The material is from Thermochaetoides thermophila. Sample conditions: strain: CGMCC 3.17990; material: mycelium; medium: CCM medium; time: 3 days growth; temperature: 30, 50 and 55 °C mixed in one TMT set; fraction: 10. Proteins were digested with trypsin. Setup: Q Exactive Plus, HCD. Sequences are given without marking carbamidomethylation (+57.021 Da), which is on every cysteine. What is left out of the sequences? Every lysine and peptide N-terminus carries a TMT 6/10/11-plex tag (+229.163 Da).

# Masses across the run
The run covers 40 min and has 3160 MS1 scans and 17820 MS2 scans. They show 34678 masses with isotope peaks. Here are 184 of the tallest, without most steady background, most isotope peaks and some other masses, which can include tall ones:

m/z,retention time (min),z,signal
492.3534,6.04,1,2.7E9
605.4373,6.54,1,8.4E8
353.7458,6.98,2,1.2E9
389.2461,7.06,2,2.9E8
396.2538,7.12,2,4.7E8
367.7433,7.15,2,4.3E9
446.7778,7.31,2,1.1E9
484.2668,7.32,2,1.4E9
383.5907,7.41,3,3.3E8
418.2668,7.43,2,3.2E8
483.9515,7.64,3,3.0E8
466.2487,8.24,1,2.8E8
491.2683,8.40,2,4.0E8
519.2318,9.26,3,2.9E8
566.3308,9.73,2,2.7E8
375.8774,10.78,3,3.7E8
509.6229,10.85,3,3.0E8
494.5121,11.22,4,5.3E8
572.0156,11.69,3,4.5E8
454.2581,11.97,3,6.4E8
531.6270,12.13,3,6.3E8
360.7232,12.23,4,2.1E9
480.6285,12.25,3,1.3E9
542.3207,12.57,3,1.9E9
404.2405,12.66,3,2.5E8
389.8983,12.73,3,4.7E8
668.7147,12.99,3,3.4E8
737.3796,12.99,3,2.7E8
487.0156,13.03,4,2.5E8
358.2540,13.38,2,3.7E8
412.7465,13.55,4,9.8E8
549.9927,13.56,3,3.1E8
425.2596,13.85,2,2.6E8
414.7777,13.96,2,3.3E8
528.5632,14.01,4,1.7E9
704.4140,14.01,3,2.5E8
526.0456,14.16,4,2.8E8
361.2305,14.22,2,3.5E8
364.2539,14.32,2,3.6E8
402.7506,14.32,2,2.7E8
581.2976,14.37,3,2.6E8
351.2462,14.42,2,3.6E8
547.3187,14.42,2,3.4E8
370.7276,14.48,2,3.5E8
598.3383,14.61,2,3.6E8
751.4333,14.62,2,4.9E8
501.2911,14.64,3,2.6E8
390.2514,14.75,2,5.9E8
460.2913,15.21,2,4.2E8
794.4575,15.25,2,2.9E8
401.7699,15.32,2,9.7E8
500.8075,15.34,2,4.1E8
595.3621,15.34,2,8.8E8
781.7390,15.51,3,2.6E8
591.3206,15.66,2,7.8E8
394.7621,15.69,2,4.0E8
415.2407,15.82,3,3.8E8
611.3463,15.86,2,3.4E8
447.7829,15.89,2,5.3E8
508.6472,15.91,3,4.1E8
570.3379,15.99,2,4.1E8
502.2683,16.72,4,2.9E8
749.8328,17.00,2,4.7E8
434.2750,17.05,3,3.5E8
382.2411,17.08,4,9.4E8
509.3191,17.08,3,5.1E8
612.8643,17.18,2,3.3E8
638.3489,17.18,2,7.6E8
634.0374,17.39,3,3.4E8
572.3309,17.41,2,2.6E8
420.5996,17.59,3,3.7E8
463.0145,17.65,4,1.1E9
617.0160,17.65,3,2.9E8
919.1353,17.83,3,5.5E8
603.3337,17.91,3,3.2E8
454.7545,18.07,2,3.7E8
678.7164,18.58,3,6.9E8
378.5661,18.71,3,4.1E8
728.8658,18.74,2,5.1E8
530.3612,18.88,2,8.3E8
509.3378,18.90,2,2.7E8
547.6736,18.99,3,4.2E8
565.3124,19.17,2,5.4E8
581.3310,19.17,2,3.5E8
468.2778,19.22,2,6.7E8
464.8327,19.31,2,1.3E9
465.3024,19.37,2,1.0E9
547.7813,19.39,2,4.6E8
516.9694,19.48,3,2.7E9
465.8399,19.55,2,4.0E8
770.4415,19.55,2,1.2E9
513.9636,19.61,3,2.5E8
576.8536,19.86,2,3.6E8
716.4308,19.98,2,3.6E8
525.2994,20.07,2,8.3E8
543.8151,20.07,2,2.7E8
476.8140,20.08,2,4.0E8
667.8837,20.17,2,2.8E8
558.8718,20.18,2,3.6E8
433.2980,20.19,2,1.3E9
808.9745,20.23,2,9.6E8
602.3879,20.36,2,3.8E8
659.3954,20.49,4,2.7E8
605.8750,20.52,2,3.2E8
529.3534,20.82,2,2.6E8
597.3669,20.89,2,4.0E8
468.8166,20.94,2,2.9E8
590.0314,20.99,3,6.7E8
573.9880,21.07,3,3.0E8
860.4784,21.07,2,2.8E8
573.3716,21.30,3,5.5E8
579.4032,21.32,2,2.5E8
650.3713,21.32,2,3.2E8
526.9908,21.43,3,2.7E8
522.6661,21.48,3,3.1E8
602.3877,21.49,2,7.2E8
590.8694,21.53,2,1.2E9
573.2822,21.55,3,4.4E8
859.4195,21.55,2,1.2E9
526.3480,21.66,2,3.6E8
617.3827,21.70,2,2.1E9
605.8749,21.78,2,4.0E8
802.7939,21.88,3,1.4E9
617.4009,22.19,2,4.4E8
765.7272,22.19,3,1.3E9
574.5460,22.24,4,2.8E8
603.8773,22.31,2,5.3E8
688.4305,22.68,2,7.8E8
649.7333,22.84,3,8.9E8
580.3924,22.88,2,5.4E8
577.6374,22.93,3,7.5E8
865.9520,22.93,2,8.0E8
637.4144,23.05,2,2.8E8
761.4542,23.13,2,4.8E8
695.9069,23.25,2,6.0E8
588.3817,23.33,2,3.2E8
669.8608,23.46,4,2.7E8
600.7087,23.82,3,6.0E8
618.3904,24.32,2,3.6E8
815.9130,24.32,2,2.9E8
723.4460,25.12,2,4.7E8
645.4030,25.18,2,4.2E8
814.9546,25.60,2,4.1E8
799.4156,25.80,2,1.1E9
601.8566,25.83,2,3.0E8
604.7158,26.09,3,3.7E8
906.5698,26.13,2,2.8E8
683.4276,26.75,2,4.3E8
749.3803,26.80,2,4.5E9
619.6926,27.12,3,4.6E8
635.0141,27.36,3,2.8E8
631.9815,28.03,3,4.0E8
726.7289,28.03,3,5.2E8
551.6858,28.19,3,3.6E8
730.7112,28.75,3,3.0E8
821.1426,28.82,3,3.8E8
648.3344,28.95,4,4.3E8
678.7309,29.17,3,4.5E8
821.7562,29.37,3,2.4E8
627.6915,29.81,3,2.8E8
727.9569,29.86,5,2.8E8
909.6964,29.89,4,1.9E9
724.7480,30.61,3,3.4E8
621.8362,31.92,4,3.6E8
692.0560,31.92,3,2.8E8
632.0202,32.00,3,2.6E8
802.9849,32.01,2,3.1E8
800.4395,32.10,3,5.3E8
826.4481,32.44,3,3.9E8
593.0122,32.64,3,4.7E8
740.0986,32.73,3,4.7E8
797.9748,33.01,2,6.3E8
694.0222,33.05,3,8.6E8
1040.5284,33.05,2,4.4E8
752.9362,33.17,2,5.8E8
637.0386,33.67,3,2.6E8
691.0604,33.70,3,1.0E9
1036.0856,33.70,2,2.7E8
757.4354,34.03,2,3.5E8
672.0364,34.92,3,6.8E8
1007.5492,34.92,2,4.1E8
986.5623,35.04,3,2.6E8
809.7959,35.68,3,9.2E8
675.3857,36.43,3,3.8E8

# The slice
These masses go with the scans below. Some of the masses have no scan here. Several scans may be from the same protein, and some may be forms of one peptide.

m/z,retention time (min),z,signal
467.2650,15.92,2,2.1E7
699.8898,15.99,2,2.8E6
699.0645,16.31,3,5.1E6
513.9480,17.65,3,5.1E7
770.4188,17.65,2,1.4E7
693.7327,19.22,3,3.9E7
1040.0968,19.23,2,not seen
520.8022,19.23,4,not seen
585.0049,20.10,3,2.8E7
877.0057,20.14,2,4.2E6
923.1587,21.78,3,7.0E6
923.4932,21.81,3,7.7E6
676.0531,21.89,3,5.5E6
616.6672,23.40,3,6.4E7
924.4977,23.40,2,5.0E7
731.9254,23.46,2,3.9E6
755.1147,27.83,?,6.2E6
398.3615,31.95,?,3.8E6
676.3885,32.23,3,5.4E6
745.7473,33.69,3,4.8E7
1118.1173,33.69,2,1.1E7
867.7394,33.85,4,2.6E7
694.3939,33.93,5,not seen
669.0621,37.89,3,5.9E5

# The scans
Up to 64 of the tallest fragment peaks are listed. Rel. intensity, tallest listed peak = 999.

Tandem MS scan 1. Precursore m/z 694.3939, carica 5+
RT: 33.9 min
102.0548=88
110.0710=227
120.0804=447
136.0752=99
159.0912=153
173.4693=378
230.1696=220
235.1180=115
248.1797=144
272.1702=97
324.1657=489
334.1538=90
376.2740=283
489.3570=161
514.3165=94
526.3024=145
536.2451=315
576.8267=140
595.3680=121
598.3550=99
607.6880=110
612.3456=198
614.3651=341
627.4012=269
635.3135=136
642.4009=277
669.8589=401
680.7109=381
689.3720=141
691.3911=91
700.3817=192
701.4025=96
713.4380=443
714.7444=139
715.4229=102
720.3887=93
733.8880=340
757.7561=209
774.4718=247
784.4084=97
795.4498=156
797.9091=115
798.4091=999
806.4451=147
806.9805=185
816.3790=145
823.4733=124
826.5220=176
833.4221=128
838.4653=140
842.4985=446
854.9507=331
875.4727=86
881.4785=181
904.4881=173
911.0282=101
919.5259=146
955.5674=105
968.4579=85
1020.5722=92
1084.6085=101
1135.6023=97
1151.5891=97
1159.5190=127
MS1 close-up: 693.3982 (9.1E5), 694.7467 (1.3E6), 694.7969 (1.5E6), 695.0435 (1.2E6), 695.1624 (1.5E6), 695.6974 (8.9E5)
Top hit: IALDALEELEVDKVEDLRNPEELK, probability 0.90
Source protein: T-complex protein 1 subunit theta-like protein (CTHT_0026160, G0S6B5, Chaetomium thermophilum)
Fragment annotation:
102.0548 → imm E
230.1696 → whole tag
376.2740 → y1
489.3570 → y2
614.3651 → y8++
642.4009 → b4
701.4025 → internal-EVDK
713.4380 → b5
714.7444 → y14+++
757.7561 → y15+++
795.4498 → y16+++
826.5220 → b6
838.4653 → y17+++
881.4785 → y18+++
955.5674 → b7
1084.6085 → b8

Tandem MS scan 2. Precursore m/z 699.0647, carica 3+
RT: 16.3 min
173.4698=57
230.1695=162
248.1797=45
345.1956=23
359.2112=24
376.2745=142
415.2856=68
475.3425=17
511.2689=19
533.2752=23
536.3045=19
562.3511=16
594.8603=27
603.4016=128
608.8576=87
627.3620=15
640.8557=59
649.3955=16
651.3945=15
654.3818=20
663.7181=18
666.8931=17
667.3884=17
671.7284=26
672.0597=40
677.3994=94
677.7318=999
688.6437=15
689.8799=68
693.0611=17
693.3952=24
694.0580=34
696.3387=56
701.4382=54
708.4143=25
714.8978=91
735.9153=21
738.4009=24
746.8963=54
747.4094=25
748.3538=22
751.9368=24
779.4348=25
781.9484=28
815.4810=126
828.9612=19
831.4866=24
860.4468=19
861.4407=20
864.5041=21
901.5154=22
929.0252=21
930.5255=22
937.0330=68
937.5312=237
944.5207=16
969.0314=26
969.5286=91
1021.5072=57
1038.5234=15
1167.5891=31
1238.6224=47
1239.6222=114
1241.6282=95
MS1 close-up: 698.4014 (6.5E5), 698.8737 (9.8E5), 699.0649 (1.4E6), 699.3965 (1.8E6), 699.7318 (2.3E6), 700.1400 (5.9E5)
Top hit: GM[+15.9949]VFNKEPDGAVK, probability 0.99
Source protein: T-complex protein 1 subunit theta-like protein (CTHT_0026160, G0S6B5, Chaetomium thermophilum)
Fragment annotation:
230.1695 → whole tag
376.2745 → y1
475.3425 → y2
603.4016 → y4
640.8557 → b7++
651.3945 → y8++
677.7318 → prec-CH4SO+++
693.0611 → prec-H2O+++
693.3952 → prec-NH3+++
708.4143 → y9++
746.8963 → b9++
781.9484 → y10++
815.4810 → y6
831.4866 → y11++
944.5207 → y7

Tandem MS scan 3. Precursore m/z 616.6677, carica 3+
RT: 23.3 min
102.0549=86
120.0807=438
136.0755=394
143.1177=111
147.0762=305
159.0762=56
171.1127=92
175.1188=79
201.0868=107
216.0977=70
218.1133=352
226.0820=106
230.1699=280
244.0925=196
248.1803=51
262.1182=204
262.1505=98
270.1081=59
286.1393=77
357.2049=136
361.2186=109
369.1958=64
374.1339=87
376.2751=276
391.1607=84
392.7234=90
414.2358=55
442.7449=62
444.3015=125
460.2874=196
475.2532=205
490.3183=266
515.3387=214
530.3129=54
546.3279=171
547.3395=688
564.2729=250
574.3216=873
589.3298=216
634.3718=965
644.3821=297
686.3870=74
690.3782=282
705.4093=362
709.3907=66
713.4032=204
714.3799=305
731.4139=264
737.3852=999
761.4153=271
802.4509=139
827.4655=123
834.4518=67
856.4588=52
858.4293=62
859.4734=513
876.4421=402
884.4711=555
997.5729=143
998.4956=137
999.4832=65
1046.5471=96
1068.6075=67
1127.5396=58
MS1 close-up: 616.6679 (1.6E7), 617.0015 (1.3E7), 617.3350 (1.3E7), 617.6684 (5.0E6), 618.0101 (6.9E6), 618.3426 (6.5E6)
Top hit: TLAESAGLDATEVVSR, probability 0.99
Source protein: T-complex protein 1 subunit theta-like protein (CTHT_0026160, G0S6B5, Chaetomium thermophilum)
Fragment annotation:
102.0549 → imm E
175.1188 → y1
216.0977 → internal-SAG
230.1699 → whole tag
262.1505 → y2
286.1393 → internal-GLD
361.2186 → y3
444.3015 → b2
460.2874 → y4
515.3387 → b3
589.3298 → y5
644.3821 → b4
690.3782 → y6
713.4032 → b5-H2O
731.4139 → b5
761.4153 → y7
802.4509 → b6
858.4293 → y8-H2O
859.4734 → b7
876.4421 → y8
1046.5471 → y10

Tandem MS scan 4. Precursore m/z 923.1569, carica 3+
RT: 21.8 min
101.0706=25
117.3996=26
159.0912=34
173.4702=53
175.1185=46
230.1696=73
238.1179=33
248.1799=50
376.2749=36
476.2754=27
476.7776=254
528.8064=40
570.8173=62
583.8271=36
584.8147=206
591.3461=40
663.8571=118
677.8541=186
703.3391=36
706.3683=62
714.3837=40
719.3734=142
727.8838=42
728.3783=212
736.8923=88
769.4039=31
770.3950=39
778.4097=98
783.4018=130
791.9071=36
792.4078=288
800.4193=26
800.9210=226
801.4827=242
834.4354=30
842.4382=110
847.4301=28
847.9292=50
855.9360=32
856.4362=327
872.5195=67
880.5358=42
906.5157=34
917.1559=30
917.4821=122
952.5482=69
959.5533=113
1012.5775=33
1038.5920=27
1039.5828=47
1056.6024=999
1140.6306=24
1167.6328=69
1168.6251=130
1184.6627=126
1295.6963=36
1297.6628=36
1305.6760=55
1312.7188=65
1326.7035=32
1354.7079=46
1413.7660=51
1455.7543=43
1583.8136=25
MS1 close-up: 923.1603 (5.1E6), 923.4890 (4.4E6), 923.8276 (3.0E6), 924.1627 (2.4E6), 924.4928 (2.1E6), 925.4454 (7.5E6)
Top hit: SKYDSEWTQQPSAPLTTTLR, probability 0.99
Source protein: BRO domain-containing protein 1 (CTHT_0034070, G0S639, Chaetomium thermophilum)
Fragment annotation:
101.0706 → imm Q
159.0912 → imm W
175.1185 → y1
230.1696 → whole tag
476.7776 → b4++
528.8064 → y10++
583.8271 → y11-H2O++
584.8147 → b6++
591.3461 → y5
677.8541 → b7++
719.3734 → b8-H2O++
728.3783 → b8++
783.4018 → b9-H2O++
791.9071 → y14-NH3++
792.4078 → b9++
800.4193 → y14++
801.4827 → y7
847.4301 → b10-H2O++
847.9292 → b10-NH3++
855.9360 → y15-H2O++
856.4362 → b10++
872.5195 → y8
917.1559 → prec-H2O+++
917.4821 → prec-NH3+++
952.5482 → b4
959.5533 → y9
1038.5920 → y10-H2O
1039.5828 → b5
1056.6024 → y10
1140.6306 → a6
1167.6328 → y11-NH3
1168.6251 → b6
1184.6627 → y11
1295.6963 → y12-NH3
1312.7188 → y12
1326.7035 → a7
1354.7079 → b7
1413.7660 → y13
1455.7543 → b8
1583.8136 → b9

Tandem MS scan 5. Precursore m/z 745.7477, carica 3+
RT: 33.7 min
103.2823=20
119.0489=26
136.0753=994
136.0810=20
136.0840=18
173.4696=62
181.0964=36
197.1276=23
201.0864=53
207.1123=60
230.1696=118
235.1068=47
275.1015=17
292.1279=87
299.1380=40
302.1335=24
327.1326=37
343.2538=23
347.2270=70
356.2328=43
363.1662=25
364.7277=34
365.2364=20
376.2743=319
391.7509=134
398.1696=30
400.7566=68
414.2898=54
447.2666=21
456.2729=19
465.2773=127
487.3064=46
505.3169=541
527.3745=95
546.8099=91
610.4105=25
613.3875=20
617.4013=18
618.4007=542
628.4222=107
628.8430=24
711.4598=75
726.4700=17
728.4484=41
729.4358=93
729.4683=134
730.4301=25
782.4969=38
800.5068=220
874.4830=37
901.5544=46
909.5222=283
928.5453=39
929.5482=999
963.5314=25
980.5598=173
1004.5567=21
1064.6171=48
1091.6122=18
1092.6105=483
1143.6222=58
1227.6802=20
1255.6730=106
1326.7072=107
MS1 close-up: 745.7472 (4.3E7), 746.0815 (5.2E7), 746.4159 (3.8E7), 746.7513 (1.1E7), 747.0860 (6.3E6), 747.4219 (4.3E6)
Top hit: LALTTAEYYAYQLEK, probability 0.99
Source protein: Vacuolar proton pump subunit B (CTHT_0005300, G0RY39, Chaetomium thermophilum)
Fragment annotation:
136.0753 → imm Y
201.0864 → internal-AE
207.1123 → internal-YA-CO
230.1696 → whole tag
235.1068 → internal-YA
292.1279 → internal-YQ
299.1380 → internal-YY-CO
302.1335 → internal-TAE
327.1326 → internal-YY
343.2538 → b1
363.1662 → internal-AYQ
364.7277 → y4-H2O++
376.2743 → y1
398.1696 → internal-YYA
414.2898 → b2
487.3064 → y2-H2O
505.3169 → y2
527.3745 → b3
610.4105 → b4-H2O
618.4007 → y3
628.4222 → b4
711.4598 → b5-H2O
728.4484 → y4-H2O
729.4358 → y4-NH3
729.4683 → b5
782.4969 → b6-H2O
800.5068 → b6
901.5544 → a7
909.5222 → y5
929.5482 → b7
963.5314 → y6-NH3
980.5598 → y6
1064.6171 → a8
1092.6105 → b8
1143.6222 → y7
1227.6802 → a9
1255.6730 → b9
1326.7072 → b10

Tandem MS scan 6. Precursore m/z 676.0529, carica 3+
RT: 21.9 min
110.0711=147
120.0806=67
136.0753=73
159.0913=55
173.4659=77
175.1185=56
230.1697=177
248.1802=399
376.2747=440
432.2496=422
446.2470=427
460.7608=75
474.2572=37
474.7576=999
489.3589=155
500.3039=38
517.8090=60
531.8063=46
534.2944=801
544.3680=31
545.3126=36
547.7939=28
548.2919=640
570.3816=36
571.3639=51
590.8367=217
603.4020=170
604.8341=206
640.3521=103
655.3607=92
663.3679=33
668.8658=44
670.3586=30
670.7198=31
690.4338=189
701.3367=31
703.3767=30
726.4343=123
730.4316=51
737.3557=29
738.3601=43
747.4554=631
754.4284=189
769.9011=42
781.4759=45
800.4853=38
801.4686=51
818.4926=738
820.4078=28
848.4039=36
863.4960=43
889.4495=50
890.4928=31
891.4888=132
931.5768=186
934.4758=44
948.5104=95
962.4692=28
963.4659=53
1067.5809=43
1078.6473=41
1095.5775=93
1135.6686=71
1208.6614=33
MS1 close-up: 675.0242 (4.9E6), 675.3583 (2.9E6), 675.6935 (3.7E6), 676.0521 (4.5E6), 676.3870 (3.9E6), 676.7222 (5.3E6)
Top hit: Q[-17.0265]LGGSVHGFIAGSNIK, probability 0.65
Source protein: Probable electron transfer flavoprotein subunit alpha (CTHT_0034170, G0S648, Chaetomium thermophilum), if the peptide is right
Fragment annotation:
110.0711 → imm H
120.0806 → imm F
230.1697 → whole tag
376.2747 → y1
446.2470 → b7++
474.7576 → b8++
489.3589 → y2
548.2919 → b9++
603.4020 → y3
604.8341 → b10++
640.3521 → b11++
655.3607 → b5
668.8658 → b12++
690.4338 → y4
703.3767 → b13-H2O++
726.4343 → a6
730.4316 → y5-NH3
747.4554 → y5
754.4284 → b6
800.4853 → y6-H2O
801.4686 → y6-NH3
818.4926 → y6
863.4960 → a7
891.4888 → b7
931.5768 → y7
948.5104 → b8
1067.5809 → a9
1078.6473 → y8
1095.5775 → b9
1135.6686 → y9
1208.6614 → b10

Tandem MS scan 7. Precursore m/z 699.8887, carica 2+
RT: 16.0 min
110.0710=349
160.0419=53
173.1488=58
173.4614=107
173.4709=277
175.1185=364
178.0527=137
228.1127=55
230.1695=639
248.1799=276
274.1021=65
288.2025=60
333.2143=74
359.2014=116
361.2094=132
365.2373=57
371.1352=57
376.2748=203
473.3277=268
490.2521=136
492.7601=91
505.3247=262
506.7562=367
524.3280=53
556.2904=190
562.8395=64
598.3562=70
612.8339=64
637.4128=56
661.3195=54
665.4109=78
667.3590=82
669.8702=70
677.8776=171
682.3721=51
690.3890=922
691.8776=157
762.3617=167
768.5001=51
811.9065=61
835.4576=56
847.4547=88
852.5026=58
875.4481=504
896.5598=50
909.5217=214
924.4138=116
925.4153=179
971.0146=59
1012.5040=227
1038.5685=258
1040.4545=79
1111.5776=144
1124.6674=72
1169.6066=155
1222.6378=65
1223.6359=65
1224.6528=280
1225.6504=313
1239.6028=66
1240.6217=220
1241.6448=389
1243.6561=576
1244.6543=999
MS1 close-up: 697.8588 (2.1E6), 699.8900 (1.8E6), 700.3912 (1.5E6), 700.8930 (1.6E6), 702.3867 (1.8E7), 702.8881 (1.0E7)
Top hit: MEGNTLHVLR, probability 0.99
Source protein: N-acetyltransferase-like protein (CTHT_0036120, G0S7A1, Chaetomium thermophilum)
Fragment annotation:
110.0710 → imm H
175.1185 → y1
230.1695 → whole tag
288.2025 → y2
333.2143 → a1
361.2094 → b1
490.2521 → b2
506.7562 → b7++
524.3280 → y4
556.2904 → b8++
612.8339 → b9++
637.4128 → y5
661.3195 → b4
762.3617 → b5
847.4547 → a6
852.5026 → y7
875.4481 → b6
909.5217 → y8
1012.5040 → b7
1038.5685 → y9
1111.5776 → b8
1224.6528 → b9
1225.6504 → b9 isotope

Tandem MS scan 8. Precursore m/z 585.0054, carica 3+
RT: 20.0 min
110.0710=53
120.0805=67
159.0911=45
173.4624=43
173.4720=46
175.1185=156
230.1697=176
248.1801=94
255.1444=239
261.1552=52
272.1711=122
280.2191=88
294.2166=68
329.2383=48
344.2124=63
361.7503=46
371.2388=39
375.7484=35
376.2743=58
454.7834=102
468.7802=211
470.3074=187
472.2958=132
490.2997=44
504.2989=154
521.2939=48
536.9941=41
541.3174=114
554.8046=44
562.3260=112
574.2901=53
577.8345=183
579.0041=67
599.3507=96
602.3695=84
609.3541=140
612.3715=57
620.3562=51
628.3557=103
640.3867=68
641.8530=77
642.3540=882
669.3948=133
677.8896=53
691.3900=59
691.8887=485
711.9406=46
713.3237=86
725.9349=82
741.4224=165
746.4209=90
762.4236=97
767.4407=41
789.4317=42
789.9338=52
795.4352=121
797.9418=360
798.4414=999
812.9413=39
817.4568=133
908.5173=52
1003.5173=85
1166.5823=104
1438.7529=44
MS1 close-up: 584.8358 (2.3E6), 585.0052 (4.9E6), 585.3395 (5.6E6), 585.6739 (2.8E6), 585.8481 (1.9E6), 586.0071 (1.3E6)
Top hit: KYGEAFEVVPR, probability 0.99
Source protein: T-complex protein 1 subunit theta-like protein (CTHT_0026160, G0S6B5, Chaetomium thermophilum)
Fragment annotation:
120.0805 → imm F
175.1185 → y1
230.1697 → whole tag
255.1444 → y2-NH3
272.1711 → y2
294.2166 → b1++
371.2388 → y3
375.7484 → b2++
468.7802 → b4++
470.3074 → y4
504.2989 → b5++
577.8345 → b6++
579.0041 → prec-H2O+++
599.3507 → y5
642.3540 → b7++
691.8887 → b8++
741.4224 → b9++
746.4209 → y6
817.4568 → y7
1003.5173 → y9
1166.5823 → y10

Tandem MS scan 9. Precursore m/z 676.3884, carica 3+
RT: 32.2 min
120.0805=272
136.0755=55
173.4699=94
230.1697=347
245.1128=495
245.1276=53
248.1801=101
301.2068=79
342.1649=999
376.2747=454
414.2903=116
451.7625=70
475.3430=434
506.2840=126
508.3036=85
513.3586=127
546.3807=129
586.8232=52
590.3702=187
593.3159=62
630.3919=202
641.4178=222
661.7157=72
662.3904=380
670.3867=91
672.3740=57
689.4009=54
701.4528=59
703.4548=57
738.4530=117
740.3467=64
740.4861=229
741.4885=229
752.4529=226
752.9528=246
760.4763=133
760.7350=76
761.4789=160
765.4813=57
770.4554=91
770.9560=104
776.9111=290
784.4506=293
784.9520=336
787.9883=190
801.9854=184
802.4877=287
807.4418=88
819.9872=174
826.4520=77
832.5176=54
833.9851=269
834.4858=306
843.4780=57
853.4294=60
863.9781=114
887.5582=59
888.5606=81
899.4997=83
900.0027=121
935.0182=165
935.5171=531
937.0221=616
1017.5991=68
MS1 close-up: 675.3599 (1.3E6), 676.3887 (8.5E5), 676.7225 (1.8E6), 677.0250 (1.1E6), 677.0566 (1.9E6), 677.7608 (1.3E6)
Top hit: AIVQVFEGTAGIDVK with a sodium ion in place of a proton (+21.982 Da) (unlocalised), probability 0.90
Source protein: Vacuolar proton pump subunit B (CTHT_0005300, G0RY39, Chaetomium thermophilum)
Fragment annotation:
120.0805 → imm F
230.1697 → whole tag
301.2068 → b1
376.2747 → y1
414.2903 → b2
475.3430 → y2
513.3586 → b3
590.3702 → y3
641.4178 → b4
670.3867 → prec-H2O+++
703.4548 → y4
740.4861 → b5
760.4763 → y5
807.4418 → y13++
863.9781 → y14++
887.5582 → b6

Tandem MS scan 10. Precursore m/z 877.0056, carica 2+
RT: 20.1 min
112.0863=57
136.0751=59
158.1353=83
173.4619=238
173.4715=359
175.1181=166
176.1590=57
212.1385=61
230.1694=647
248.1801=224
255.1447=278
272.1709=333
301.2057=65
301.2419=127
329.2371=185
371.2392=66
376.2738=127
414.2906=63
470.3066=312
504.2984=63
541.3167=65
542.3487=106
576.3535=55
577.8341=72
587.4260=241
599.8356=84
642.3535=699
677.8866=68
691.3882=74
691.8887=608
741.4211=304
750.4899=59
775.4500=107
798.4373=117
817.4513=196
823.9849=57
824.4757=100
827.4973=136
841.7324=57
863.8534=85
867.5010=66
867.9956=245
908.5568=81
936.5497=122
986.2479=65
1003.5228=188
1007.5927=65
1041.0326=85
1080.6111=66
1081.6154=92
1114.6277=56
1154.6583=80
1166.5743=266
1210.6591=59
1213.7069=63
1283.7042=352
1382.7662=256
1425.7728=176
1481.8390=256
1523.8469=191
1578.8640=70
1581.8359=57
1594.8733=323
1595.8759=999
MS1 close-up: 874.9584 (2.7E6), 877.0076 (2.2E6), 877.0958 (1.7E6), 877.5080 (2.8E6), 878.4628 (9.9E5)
Same neutral mass as scan 8, in a different charge state and at about the same time. Recurring here: scan 8's b9++, y1, y2, y3, y4, y7, y9 and y10.
Top hit: KYGEAFEVVPR, probability 0.99
Source protein: T-complex protein 1 subunit theta-like protein (CTHT_0026160, G0S6B5, Chaetomium thermophilum)
Fragment annotation:
112.0863 → imm R-NH3
136.0751 → imm Y
175.1181 → y1
230.1694 → whole tag
255.1447 → y2-NH3
272.1709 → y2
371.2392 → y3
470.3066 → y4
504.2984 → b5++
577.8341 → b6++
587.4260 → b1
642.3535 → b7++
691.8887 → b8++
741.4211 → b9++
750.4899 → b2
817.4513 → y7
867.9956 → prec-H2O++
908.5568 → a4
936.5497 → b4
1003.5228 → y9
1007.5927 → b5
1154.6583 → b6
1166.5743 → y10
1283.7042 → b7
1382.7662 → b8
1481.8390 → b9

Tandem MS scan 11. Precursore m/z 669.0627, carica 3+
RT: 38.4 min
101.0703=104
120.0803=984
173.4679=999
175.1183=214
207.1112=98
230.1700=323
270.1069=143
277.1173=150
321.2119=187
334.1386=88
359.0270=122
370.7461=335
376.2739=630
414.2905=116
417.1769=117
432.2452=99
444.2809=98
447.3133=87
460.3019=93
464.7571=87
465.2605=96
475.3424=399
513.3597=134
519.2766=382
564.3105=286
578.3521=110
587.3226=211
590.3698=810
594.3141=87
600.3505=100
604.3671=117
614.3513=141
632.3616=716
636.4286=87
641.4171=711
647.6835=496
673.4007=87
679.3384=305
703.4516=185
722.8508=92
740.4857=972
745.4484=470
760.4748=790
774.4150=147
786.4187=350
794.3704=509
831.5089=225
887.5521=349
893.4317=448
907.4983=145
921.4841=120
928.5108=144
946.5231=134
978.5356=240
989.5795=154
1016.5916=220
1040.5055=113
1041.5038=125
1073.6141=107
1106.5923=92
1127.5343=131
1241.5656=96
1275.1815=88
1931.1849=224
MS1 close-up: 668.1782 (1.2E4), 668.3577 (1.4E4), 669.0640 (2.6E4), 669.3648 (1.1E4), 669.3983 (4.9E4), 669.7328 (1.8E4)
Against scan 9, this peptide measures about 21.98 Da lighter. Recurring here: scan 9's b4, b5, b6, y1, y2, y3, y4 and y5.
Top hit: AIVQVFEGTAGIDVK, probability 0.99
Source protein: Vacuolar proton pump subunit B (CTHT_0005300, G0RY39, Chaetomium thermophilum)
Fragment annotation:
101.0703 → imm Q
120.0803 → imm F
230.1700 → whole tag
334.1386 → internal-FEG
376.2739 → y1
414.2905 → b2
475.3424 → y2
513.3597 → b3
590.3698 → y3
641.4171 → b4
703.4516 → y4
740.4857 → b5
760.4748 → y5
831.5089 → y6
887.5521 → b6
989.5795 → y8
1016.5916 → b7
1073.6141 → b8

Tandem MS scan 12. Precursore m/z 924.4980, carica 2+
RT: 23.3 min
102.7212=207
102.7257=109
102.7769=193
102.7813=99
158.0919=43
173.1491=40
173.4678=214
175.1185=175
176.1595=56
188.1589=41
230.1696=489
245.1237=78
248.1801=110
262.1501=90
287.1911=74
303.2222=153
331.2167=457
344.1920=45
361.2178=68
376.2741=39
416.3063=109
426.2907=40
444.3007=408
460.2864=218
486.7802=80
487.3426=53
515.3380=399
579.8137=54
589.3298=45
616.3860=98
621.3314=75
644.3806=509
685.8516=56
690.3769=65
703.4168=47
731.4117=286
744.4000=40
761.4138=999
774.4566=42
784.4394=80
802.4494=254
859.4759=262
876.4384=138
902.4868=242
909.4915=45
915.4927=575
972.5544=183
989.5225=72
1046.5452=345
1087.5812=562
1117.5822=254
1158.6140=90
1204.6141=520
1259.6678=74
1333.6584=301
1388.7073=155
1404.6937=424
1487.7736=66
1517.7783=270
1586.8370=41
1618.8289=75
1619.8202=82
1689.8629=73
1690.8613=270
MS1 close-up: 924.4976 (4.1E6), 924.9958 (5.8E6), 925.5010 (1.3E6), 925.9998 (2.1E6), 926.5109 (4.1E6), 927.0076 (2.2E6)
The same neutral mass as scan 3, in a different charge state and at about the same time. Recurring here: that scan's y2, y3, y4, y5, y6, y7, y8 and y10.
Top hit: TLAESAGLDATEVVSR, probability 0.99
Source protein: T-complex protein 1 subunit theta-like protein (CTHT_0026160, G0S6B5, Chaetomium thermophilum)
Fragment annotation:
158.0919 → y1-NH3
175.1185 → y1
230.1696 → whole tag
245.1237 → y2-NH3
262.1501 → y2
303.2222 → a1
331.2167 → b1
344.1920 → y3-NH3
361.2178 → y3
416.3063 → a2
426.2907 → b2-H2O
444.3007 → b2
460.2864 → y4
487.3426 → a3
515.3380 → b3
589.3298 → y5
616.3860 → a4
644.3806 → b4
690.3769 → y6
703.4168 → a5
731.4117 → b5
761.4138 → y7
774.4566 → a6
784.4394 → b6-H2O
802.4494 → b6
859.4759 → b7
876.4384 → y8
915.4927 → prec-H2O++
972.5544 → b8
989.5225 → y9
1046.5452 → y10
1087.5812 → b9
1117.5822 → y11
1158.6140 → b10
1204.6141 → y12
1259.6678 → b11
1333.6584 → y13
1388.7073 → b12
1404.6937 → y14
1487.7736 → b13
1517.7783 → y15
1586.8370 → b14

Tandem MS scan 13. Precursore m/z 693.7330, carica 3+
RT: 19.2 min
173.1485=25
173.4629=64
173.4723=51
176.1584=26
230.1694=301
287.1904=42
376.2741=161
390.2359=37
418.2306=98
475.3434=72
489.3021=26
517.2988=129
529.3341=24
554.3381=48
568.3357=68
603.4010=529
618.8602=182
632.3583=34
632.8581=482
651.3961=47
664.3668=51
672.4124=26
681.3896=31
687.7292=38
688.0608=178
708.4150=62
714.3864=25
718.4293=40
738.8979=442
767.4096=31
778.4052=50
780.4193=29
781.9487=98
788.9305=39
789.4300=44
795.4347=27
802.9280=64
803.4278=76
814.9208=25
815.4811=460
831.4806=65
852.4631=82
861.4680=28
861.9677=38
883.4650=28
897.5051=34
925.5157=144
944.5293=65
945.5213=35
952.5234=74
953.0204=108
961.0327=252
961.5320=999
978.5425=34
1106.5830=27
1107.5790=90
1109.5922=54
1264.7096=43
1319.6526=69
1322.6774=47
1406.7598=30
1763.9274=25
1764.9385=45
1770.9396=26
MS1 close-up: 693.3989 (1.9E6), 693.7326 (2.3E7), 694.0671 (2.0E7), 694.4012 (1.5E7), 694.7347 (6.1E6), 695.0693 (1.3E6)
Compared with scan 2, this peptide measures about 16.00 Da lighter. Shared peaks include that scan's y2, y4, y6, y7, y8++, y9++, y10++ and y11++. Shifted by that mass, divided by the ion's charge: that scan's b7++ to 632.8581, b9++ to 738.8979.
Top hit: GMVFNKEPDGAVK, probability 0.99
Source protein: T-complex protein 1 subunit theta-like protein (CTHT_0026160, G0S6B5, Chaetomium thermophilum)
Fragment annotation:
230.1694 → whole tag
287.1904 → b1
376.2741 → y1
390.2359 → a2
418.2306 → b2
475.3434 → y2
489.3021 → a3
517.2988 → b3
568.3357 → b6++
603.4010 → y4
632.8581 → b7++
651.3961 → y8++
664.3668 → b4
681.3896 → b8++
687.7292 → prec-H2O+++
688.0608 → prec-NH3+++
708.4150 → y9++
718.4293 → y5
738.8979 → b9++
767.4096 → b10++
778.4052 → b5
781.9487 → y10++
802.9280 → b11++
803.4278 → b11++ isotope
815.4811 → y6
831.4806 → y11++
852.4631 → b12++
944.5293 → y7
1264.7096 → b7

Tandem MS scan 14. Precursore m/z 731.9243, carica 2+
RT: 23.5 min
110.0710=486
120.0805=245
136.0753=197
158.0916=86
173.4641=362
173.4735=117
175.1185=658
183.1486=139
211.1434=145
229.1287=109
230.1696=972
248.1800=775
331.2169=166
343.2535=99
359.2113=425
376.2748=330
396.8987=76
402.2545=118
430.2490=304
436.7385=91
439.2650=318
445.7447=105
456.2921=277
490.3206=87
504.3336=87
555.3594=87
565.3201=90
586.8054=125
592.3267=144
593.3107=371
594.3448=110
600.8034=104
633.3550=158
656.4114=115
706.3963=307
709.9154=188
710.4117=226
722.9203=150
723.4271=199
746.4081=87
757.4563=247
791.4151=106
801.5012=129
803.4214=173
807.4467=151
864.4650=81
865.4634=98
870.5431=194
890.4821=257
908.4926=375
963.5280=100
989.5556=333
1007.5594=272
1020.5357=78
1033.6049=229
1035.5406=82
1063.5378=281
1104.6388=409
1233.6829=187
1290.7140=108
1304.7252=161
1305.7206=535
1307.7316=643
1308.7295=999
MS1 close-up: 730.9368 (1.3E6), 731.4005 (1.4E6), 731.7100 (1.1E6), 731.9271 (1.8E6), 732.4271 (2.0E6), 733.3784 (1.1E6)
Top hit: EAYLTTVPLAR, probability 0.99
Source protein: N-acetyltransferase-like protein (CTHT_0036120, G0S7A1, Chaetomium thermophilum)
Fragment annotation:
136.0753 → imm Y
158.0916 → y1-NH3
175.1185 → y1
183.1486 → internal-PL-CO
211.1434 → internal-PL
229.1287 → y2-NH3
230.1696 → whole tag
331.2169 → a1
359.2113 → b1
402.2545 → a2
430.2490 → b2
439.2650 → y4-NH3
456.2921 → y4
555.3594 → y5
565.3201 → a3
593.3107 → b3
656.4114 → y6
706.3963 → b4
722.9203 → prec-H2O++
723.4271 → prec-H2O++ isotope
757.4563 → y7
807.4467 → b5
870.5431 → y8
890.4821 → b6-H2O
908.4926 → b6
989.5556 → b7-H2O
1007.5594 → b7
1033.6049 → y9
1104.6388 → y10

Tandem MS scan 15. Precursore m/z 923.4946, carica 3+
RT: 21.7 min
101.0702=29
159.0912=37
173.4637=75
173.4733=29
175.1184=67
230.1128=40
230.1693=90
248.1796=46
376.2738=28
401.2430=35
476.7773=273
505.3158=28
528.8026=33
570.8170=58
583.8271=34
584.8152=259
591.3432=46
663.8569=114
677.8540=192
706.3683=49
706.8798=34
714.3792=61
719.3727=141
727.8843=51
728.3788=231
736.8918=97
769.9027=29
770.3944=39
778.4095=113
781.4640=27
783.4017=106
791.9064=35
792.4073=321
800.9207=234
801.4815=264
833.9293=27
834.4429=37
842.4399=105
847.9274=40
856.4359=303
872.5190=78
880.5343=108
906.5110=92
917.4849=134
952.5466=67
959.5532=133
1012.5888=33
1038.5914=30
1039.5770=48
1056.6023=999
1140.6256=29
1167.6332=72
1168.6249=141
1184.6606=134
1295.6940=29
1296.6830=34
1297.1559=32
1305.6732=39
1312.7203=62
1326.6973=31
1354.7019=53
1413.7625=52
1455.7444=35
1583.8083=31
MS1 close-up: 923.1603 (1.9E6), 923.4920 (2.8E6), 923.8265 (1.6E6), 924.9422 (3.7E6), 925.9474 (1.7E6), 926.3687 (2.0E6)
Top hit: SKYDSEWTQQPSAPLTTTLR isolated at M+1, probability 0.99
Source protein: BRO domain-containing protein 1 (CTHT_0034070, G0S639, Chaetomium thermophilum)
Fragment annotation:
101.0702 → imm Q
159.0912 → imm W
175.1184 → y1
230.1128 → internal-TQ
230.1693 → whole tag
401.2430 → y7++
476.7773 → b4++
528.8026 → y10++
583.8271 → y11-H2O++
584.8152 → b6++
591.3432 → y5
677.8540 → b7++
719.3727 → b8-H2O++
728.3788 → b8++
783.4017 → b9-H2O++
791.9064 → y14-NH3++
792.4073 → b9++
801.4815 → y7
847.9274 → b10-NH3++
856.4359 → b10++
872.5190 → y8
917.4849 → prec-NH3+++
952.5466 → b4
959.5532 → y9
1038.5914 → y10-H2O
1039.5770 → b5
1056.6023 → y10
1140.6256 → a6
1167.6332 → y11-NH3
1168.6249 → b6
1184.6606 → y11
1295.6940 → y12-NH3
1312.7203 → y12
1326.6973 → a7
1354.7019 → b7
1413.7625 → y13
1455.7444 → b8
1583.8083 → b9

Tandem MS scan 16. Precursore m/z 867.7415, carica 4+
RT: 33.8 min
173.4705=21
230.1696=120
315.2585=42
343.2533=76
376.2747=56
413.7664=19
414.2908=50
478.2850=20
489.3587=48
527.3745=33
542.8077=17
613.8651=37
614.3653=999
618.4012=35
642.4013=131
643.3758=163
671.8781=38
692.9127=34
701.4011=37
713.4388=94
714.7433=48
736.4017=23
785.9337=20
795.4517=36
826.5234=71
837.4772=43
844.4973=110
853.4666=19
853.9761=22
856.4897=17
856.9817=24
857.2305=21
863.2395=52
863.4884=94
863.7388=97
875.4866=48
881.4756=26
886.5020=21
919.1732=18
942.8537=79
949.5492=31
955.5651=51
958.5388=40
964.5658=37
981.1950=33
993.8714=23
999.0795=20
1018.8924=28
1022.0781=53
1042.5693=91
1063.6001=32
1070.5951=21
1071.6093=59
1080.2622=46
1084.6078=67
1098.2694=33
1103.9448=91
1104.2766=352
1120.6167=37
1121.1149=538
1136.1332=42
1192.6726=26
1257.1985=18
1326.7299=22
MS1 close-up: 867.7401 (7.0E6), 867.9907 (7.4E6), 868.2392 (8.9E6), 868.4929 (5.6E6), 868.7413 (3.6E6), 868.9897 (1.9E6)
The same neutral mass as scan 1, in a different charge state and at about the same time. Shared peaks include scan 1's b7, b8, y1, y2, y8++, y14+++, y16+++ and y18+++.
Top hit: IALDALEELEVDKVEDLRNPEELK, probability 0.99
Source protein: T-complex protein 1 subunit theta-like protein (CTHT_0026160, G0S6B5, Chaetomium thermophilum)
Fragment annotation:
230.1696 → whole tag
315.2585 → a1
343.2533 → b1
376.2747 → y1
414.2908 → b2
489.3587 → y2
527.3745 → b3
614.3653 → y8++
618.4012 → y3
642.4013 → b4
643.3758 → y12+++
671.8781 → y9++
701.4011 → internal-EVDK
713.4388 → b5
714.7433 → y14+++
736.4017 → y10++
785.9337 → y11++
795.4517 → y16+++
826.5234 → b6
837.4772 → b18+++
844.4973 → y5
863.2395 → prec-H2O++++
863.4884 → prec-NH3++++
863.7388 → prec-NH3++++ isotope
875.4866 → b19+++
881.4756 → y18+++
919.1732 → y19+++
942.8537 → y20+++
949.5492 → b13++
955.5651 → b7
958.5388 → y6
964.5658 → y12++
981.1950 → y21+++
993.8714 → b22+++
999.0795 → b14++
1018.8924 → y22+++
1022.0781 → y13++
1042.5693 → y23+++
1063.6001 → b15++
1071.6093 → y14++
1084.6078 → b8
1121.1149 → b16++
1136.1332 → y15++
1192.6726 → y16++
1257.1985 → y17++
1326.7299 → b10

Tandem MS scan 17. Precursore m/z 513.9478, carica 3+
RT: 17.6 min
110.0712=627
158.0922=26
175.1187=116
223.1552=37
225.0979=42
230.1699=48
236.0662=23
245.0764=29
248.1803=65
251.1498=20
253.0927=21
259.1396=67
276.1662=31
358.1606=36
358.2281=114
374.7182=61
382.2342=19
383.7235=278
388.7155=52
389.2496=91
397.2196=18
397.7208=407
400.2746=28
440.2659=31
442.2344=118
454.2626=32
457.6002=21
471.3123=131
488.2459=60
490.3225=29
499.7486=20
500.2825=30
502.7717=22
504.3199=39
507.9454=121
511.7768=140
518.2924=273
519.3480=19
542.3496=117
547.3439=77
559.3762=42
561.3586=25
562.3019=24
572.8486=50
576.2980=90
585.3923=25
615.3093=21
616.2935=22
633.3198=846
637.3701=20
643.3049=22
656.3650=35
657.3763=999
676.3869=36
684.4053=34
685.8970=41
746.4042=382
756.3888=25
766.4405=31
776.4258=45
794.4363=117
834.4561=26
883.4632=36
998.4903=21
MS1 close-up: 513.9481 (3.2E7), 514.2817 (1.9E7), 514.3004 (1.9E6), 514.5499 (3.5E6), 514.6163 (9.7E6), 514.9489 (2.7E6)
Top hit: QLADHIDEITR, probability 0.99
Source protein: ATPase inhibitor, mitochondrial (CTHT_0054400, G0SBQ4, Chaetomium thermophilum)
Fragment annotation:
110.0712 → imm H
158.0922 → y1-NH3
175.1187 → y1
223.1552 → internal-HI-CO
225.0979 → internal-DH-CO
230.1699 → whole tag
245.0764 → internal-DE
251.1498 → internal-HI
253.0927 → internal-DH
259.1396 → y2-NH3
276.1662 → y2
358.1606 → internal-IDE
358.2281 → b1
388.7155 → b5-H2O++
389.2496 → y3
397.7208 → b5++
442.2344 → y7++
454.2626 → b6++
471.3123 → b2
499.7486 → y8++
500.2825 → y4-H2O
502.7717 → b7-H2O++
507.9454 → prec-H2O+++
511.7768 → b7++
518.2924 → y4
542.3496 → b3
576.2980 → b8++
615.3093 → y5-H2O
616.2935 → y5-NH3
633.3198 → y5
657.3763 → b4
746.4042 → y6
766.4405 → a5
776.4258 → b5-H2O
794.4363 → b5
883.4632 → y7
998.4903 → y8

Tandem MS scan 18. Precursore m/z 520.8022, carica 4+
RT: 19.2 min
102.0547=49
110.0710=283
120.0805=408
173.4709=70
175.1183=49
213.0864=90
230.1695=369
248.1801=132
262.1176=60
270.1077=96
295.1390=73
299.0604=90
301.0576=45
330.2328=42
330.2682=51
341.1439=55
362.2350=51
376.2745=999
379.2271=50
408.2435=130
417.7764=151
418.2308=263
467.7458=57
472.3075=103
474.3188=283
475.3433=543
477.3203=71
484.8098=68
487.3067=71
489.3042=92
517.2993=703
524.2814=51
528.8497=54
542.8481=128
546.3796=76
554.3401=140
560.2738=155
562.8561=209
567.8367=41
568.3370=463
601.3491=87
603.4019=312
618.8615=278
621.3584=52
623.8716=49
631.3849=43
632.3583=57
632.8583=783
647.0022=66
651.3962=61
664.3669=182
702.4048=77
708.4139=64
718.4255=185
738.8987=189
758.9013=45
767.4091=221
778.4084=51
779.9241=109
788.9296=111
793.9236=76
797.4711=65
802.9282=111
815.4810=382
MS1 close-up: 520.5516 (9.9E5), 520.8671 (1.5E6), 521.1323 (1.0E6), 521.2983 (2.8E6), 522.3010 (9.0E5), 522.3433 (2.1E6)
Top hit: GMVFNKEPDGAVK isolated at M+1, probability 0.99
Source protein: T-complex protein 1 subunit theta-like protein (CTHT_0026160, G0S6B5, Chaetomium thermophilum)
Fragment annotation:
102.0547 → imm E
120.0805 → imm F
213.0864 → internal-PD
230.1695 → whole tag
262.1176 → internal-FN
270.1077 → internal-PDG
341.1439 → internal-PDGA
376.2745 → y1
408.2435 → y6++
418.2308 → b2
472.3075 → internal-NK
475.3433 → y2
487.3067 → internal-KE
489.3042 → a3
517.2993 → b3
546.3796 → y3
568.3370 → b6++
601.3491 → internal-NKE
603.4019 → y4
632.8583 → b7++
651.3962 → y8++
664.3669 → b4
708.4139 → y9++
718.4255 → y5
738.8987 → b9++
758.9013 → b10-NH3++
767.4091 → b10++
778.4084 → b5
793.9236 → b11-H2O++
797.4711 → y6-H2O
802.9282 → b11++
815.4810 → y6

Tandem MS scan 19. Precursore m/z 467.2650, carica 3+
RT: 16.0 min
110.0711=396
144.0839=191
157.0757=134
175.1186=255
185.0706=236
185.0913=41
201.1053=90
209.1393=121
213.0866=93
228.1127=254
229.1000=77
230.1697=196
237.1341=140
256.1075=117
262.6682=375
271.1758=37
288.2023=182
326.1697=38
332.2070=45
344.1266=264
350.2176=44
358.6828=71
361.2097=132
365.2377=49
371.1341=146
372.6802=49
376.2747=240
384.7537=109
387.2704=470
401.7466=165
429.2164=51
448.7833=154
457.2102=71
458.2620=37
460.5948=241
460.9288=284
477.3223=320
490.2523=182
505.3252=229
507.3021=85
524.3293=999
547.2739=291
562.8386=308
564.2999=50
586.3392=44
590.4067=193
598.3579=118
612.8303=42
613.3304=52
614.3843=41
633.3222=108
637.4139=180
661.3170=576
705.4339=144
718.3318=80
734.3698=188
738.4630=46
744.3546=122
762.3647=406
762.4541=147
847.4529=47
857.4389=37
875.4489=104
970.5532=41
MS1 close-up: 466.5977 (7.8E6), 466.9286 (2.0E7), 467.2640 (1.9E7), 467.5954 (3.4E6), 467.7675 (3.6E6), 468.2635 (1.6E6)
Top hit: MEGNTLHVLR isolated at M+1, probability 0.90
Source protein: N-acetyltransferase-like protein (CTHT_0036120, G0S7A1, Chaetomium thermophilum)
Fragment annotation:
110.0711 → imm H
175.1186 → y1
209.1393 → internal-HV-CO
230.1697 → whole tag
237.1341 → internal-HV
262.6682 → y4++
271.1758 → y2-NH3
288.2023 → y2
350.2176 → internal-LHV
361.2097 → b1
387.2704 → y3
460.9288 → prec-H2O+++
490.2523 → b2
507.3021 → y4-NH3
524.3293 → y4
547.2739 → b3
612.8303 → b9++
613.3304 → b9++ isotope
633.3222 → a4
637.4139 → y5
661.3170 → b4
734.3698 → a5
738.4630 → y6
744.3546 → b5-H2O
762.3647 → b5
847.4529 → a6
857.4389 → b6-H2O
875.4489 → b6

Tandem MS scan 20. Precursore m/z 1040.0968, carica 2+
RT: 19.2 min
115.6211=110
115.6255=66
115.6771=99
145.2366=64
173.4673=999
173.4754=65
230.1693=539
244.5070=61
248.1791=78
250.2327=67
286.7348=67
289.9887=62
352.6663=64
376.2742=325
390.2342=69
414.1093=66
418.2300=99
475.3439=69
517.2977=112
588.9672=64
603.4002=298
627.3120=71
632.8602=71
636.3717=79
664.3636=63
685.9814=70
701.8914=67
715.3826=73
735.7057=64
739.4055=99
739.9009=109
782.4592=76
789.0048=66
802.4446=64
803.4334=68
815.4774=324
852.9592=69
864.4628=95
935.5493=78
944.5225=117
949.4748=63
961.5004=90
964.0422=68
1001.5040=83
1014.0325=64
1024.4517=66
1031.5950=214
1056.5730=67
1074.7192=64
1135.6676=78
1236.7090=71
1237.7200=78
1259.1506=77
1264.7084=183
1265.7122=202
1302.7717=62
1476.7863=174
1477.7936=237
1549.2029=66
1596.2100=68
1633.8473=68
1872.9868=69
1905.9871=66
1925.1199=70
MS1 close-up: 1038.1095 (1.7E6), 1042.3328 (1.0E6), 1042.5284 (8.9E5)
The same neutral mass as scan 13, at another charge and at about the same time. Shared peaks include that scan's b4, b7, b7++, y1, y2, y4, y6 and y7.
Top hit: GMVFNKEPDGAVK, probability 0.99
Source protein: T-complex protein 1 subunit theta-like protein (CTHT_0026160, G0S6B5, Chaetomium thermophilum)
Fragment annotation:
230.1693 → whole tag
376.2742 → y1
390.2342 → a2
418.2300 → b2
475.3439 → y2
517.2977 → b3
603.4002 → y4
632.8602 → b7++
636.3717 → a4
664.3636 → b4
815.4774 → y6
944.5225 → y7
1135.6676 → b6
1236.7090 → a7
1237.7200 → a7 isotope
1264.7084 → b7
1265.7122 → b7 isotope
1476.7863 → b9
1477.7936 → b9 isotope

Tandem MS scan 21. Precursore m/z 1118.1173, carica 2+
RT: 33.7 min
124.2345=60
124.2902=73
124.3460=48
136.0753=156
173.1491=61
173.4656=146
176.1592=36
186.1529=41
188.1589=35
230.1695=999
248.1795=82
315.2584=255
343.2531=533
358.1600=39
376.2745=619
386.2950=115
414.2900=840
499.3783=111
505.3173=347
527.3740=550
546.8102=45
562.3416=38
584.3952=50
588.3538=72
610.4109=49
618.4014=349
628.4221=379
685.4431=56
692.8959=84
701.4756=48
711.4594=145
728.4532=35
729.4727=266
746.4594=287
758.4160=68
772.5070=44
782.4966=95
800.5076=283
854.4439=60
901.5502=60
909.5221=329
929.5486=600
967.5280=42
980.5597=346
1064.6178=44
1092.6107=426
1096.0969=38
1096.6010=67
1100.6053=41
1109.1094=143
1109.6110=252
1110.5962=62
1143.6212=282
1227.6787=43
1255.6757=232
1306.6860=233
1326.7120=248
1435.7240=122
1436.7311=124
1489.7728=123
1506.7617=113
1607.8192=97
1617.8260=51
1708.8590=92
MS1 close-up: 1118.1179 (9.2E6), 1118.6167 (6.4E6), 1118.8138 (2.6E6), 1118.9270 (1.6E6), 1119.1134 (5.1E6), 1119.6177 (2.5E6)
Same neutral mass as scan 5, at another charge and at about the same time. Shared peaks include that scan's b9, b10, y1, y2, y3, y5, y6 and y7.
Top hit: LALTTAEYYAYQLEK, probability 0.99
Source protein: Vacuolar proton pump subunit B (CTHT_0005300, G0RY39, Chaetomium thermophilum)
Fragment annotation:
136.0753 → imm Y
230.1695 → whole tag
315.2584 → a1
343.2531 → b1
376.2745 → y1
386.2950 → a2
414.2900 → b2
499.3783 → a3
505.3173 → y2
527.3740 → b3
610.4109 → b4-H2O
618.4014 → y3
628.4221 → b4
701.4756 → a5
711.4594 → b5-H2O
728.4532 → y4-H2O
729.4727 → b5
746.4594 → y4
772.5070 → a6
782.4966 → b6-H2O
800.5076 → b6
901.5502 → a7
909.5221 → y5
929.5486 → b7
980.5597 → y6
1064.6178 → a8
1092.6107 → b8
1109.1094 → prec-H2O++
1109.6110 → prec-NH3++
1143.6212 → y7
1227.6787 → a9
1255.6757 → b9
1306.6860 → y8
1326.7120 → b10
1435.7240 → y9
1436.7311 → y9 isotope
1489.7728 → b11
1506.7617 → y10
1607.8192 → y11
1617.8260 → b12
1708.8590 → y12

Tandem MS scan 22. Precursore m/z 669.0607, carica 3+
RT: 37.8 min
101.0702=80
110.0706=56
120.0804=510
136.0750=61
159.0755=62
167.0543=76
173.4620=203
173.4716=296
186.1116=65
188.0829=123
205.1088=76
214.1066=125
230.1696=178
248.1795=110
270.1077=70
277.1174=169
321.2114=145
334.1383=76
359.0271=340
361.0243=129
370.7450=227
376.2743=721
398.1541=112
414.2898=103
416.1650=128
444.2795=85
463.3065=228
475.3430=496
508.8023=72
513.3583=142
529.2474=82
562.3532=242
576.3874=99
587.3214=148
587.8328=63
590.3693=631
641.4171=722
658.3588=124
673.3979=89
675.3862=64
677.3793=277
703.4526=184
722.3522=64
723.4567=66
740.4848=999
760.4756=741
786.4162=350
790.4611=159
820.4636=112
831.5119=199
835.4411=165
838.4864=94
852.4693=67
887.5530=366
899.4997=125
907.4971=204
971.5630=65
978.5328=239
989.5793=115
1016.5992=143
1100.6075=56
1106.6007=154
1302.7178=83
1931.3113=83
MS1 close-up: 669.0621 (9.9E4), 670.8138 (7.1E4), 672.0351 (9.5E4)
Same precursor as scan 11. Shared peaks include scan 11's b7, y1, y2, y3, y4, y5, y6 and y8.
Top hit: AIVQVFEGTAGIDVK, probability 0.99
Source protein: Vacuolar proton pump subunit B (CTHT_0005300, G0RY39, Chaetomium thermophilum)
Fragment annotation:
101.0702 → imm Q
120.0804 → imm F
159.0755 → internal-GT
230.1696 → whole tag
277.1174 → internal-FE
334.1383 → internal-FEG
376.2743 → y1
414.2898 → b2
475.3430 → y2
513.3583 → b3
590.3693 → y3
641.4171 → b4
703.4526 → y4
723.4567 → b5-NH3
740.4848 → b5
760.4756 → y5
831.5119 → y6
887.5530 → b6
971.5630 → y8-H2O
989.5793 → y8
1016.5992 → b7
1100.6075 → y9-H2O
1302.7178 → b11

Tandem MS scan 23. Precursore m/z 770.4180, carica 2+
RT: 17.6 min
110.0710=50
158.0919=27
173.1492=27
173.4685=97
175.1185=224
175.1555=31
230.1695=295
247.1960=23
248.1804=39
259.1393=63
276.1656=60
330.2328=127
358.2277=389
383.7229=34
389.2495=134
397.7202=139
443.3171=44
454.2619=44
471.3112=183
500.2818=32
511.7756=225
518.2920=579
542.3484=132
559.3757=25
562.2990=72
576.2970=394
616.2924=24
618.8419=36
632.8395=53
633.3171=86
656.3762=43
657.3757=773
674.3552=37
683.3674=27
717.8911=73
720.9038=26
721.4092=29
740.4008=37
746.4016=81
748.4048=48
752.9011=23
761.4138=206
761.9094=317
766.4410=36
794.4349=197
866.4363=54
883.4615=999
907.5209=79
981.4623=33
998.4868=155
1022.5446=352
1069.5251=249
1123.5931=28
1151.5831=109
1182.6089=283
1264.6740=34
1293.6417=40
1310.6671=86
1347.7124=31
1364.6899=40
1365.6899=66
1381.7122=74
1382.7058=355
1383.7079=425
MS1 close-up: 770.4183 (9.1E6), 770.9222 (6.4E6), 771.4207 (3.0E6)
Same neutral mass as scan 17, in a different charge state and at about the same time. The peaks in common include that scan's y1, y2, y3, y4, y5, y6, y7 and y8.
Top hit: QLADHIDEITR, probability 0.99
Source protein: ATPase inhibitor, mitochondrial (CTHT_0054400, G0SBQ4, Chaetomium thermophilum)
Fragment annotation:
110.0710 → imm H
158.0919 → y1-NH3
175.1185 → y1
230.1695 → whole tag
259.1393 → y2-NH3
276.1656 → y2
330.2328 → a1
358.2277 → b1
389.2495 → y3
397.7202 → b5++
443.3171 → a2
454.2619 → b6++
471.3112 → b2
500.2818 → y4-H2O
511.7756 → b7++
518.2920 → y4
542.3484 → b3
576.2970 → b8++
616.2924 → y5-NH3
632.8395 → b9++
633.3171 → y5
657.3757 → b4
674.3552 → b10-H2O++
683.3674 → b10++
746.4016 → y6
761.4138 → prec-H2O++
761.9094 → prec-NH3++
766.4410 → a5
794.4349 → b5
866.4363 → y7-NH3
883.4615 → y7
907.5209 → b6
981.4623 → y8-NH3
998.4868 → y8
1022.5446 → b7
1069.5251 → y9
1123.5931 → a8
1151.5831 → b8
1182.6089 → y10
1264.6740 → b9
1347.7124 → b10-H2O

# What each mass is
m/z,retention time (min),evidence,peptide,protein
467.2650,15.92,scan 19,MEGNTLHVLR isolated at M+1,N-acetyltransferase-like protein (G0S7A1)
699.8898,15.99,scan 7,MEGNTLHVLR,N-acetyltransferase-like protein (G0S7A1)
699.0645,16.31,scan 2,GM[+15.9949]VFNKEPDGAVK,T-complex protein 1 subunit theta-like protein (G0S6B5)
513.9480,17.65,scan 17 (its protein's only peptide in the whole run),QLADHIDEITR,"ATPase inhibitor, mitochondrial (G0SBQ4) (rests on one peptide)"
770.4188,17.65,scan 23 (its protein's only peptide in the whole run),QLADHIDEITR,"ATPase inhibitor, mitochondrial (G0SBQ4) (rests on one peptide)"
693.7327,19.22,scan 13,GMVFNKEPDGAVK,T-complex protein 1 subunit theta-like protein (G0S6B5)
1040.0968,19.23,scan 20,GMVFNKEPDGAVK,T-complex protein 1 subunit theta-like protein (G0S6B5)
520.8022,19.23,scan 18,GMVFNKEPDGAVK isolated at M+1,T-complex protein 1 subunit theta-like protein (G0S6B5)
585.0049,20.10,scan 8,KYGEAFEVVPR,T-complex protein 1 subunit theta-like protein (G0S6B5)
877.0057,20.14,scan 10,KYGEAFEVVPR,T-complex protein 1 subunit theta-like protein (G0S6B5)
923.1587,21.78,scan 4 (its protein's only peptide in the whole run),SKYDSEWTQQPSAPLTTTLR,BRO domain-containing protein 1 (G0S639) (rests on one peptide)
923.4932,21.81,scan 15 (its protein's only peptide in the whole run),SKYDSEWTQQPSAPLTTTLR isolated at M+1,BRO domain-containing protein 1 (G0S639) (rests on one peptide)
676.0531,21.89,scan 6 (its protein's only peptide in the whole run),Q[-17.0265]LGGSVHGFIAGSNIK (uncertain),"Probable electron transfer flavoprotein subunit alpha (G0S648), if the peptide is right (rests on one peptide)"
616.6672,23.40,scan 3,TLAESAGLDATEVVSR,T-complex protein 1 subunit theta-like protein (G0S6B5)
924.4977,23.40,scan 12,TLAESAGLDATEVVSR,T-complex protein 1 subunit theta-like protein (G0S6B5)
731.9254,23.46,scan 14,EAYLTTVPLAR,N-acetyltransferase-like protein (G0S7A1)
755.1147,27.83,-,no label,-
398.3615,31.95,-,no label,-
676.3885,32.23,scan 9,"AIVQVFEGTAGIDVK, carrying a sodium ion in place of a proton (+21.982 Da) at an undetermined site",Vacuolar proton pump subunit B (G0RY39)
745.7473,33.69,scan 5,LALTTAEYYAYQLEK,Vacuolar proton pump subunit B (G0RY39)
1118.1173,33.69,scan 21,LALTTAEYYAYQLEK,Vacuolar proton pump subunit B (G0RY39)
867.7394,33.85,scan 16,IALDALEELEVDKVEDLRNPEELK,T-complex protein 1 subunit theta-like protein (G0S6B5)
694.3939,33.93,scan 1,IALDALEELEVDKVEDLRNPEELK,T-complex protein 1 subunit theta-like protein (G0S6B5)
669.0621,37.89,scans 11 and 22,AIVQVFEGTAGIDVK,Vacuolar proton pump subunit B (G0RY39)

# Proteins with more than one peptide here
- Scans 1, 2, 3, 8, 10, 12, 13, 16, 18 and 20: 4 peptides of T-complex protein 1 subunit theta-like protein (CTHT_0026160, G0S6B5, Chaetomium thermophilum). These scans cover residues 137-160, 220-232 and 440-466 of its 547 residues.
- Scans 5, 9, 11, 21 and 22: 2 peptides of Vacuolar proton pump subunit B (CTHT_0005300, G0RY39, Chaetomium thermophilum). These scans cover residues 65-79 and 252-266 of its 510 residues.
- Scans 7, 14 and 19: 2 peptides of N-acetyltransferase-like protein (CTHT_0036120, G0S7A1, Chaetomium thermophilum). These scans cover residues 80-90 and 306-315 of its 406 residues.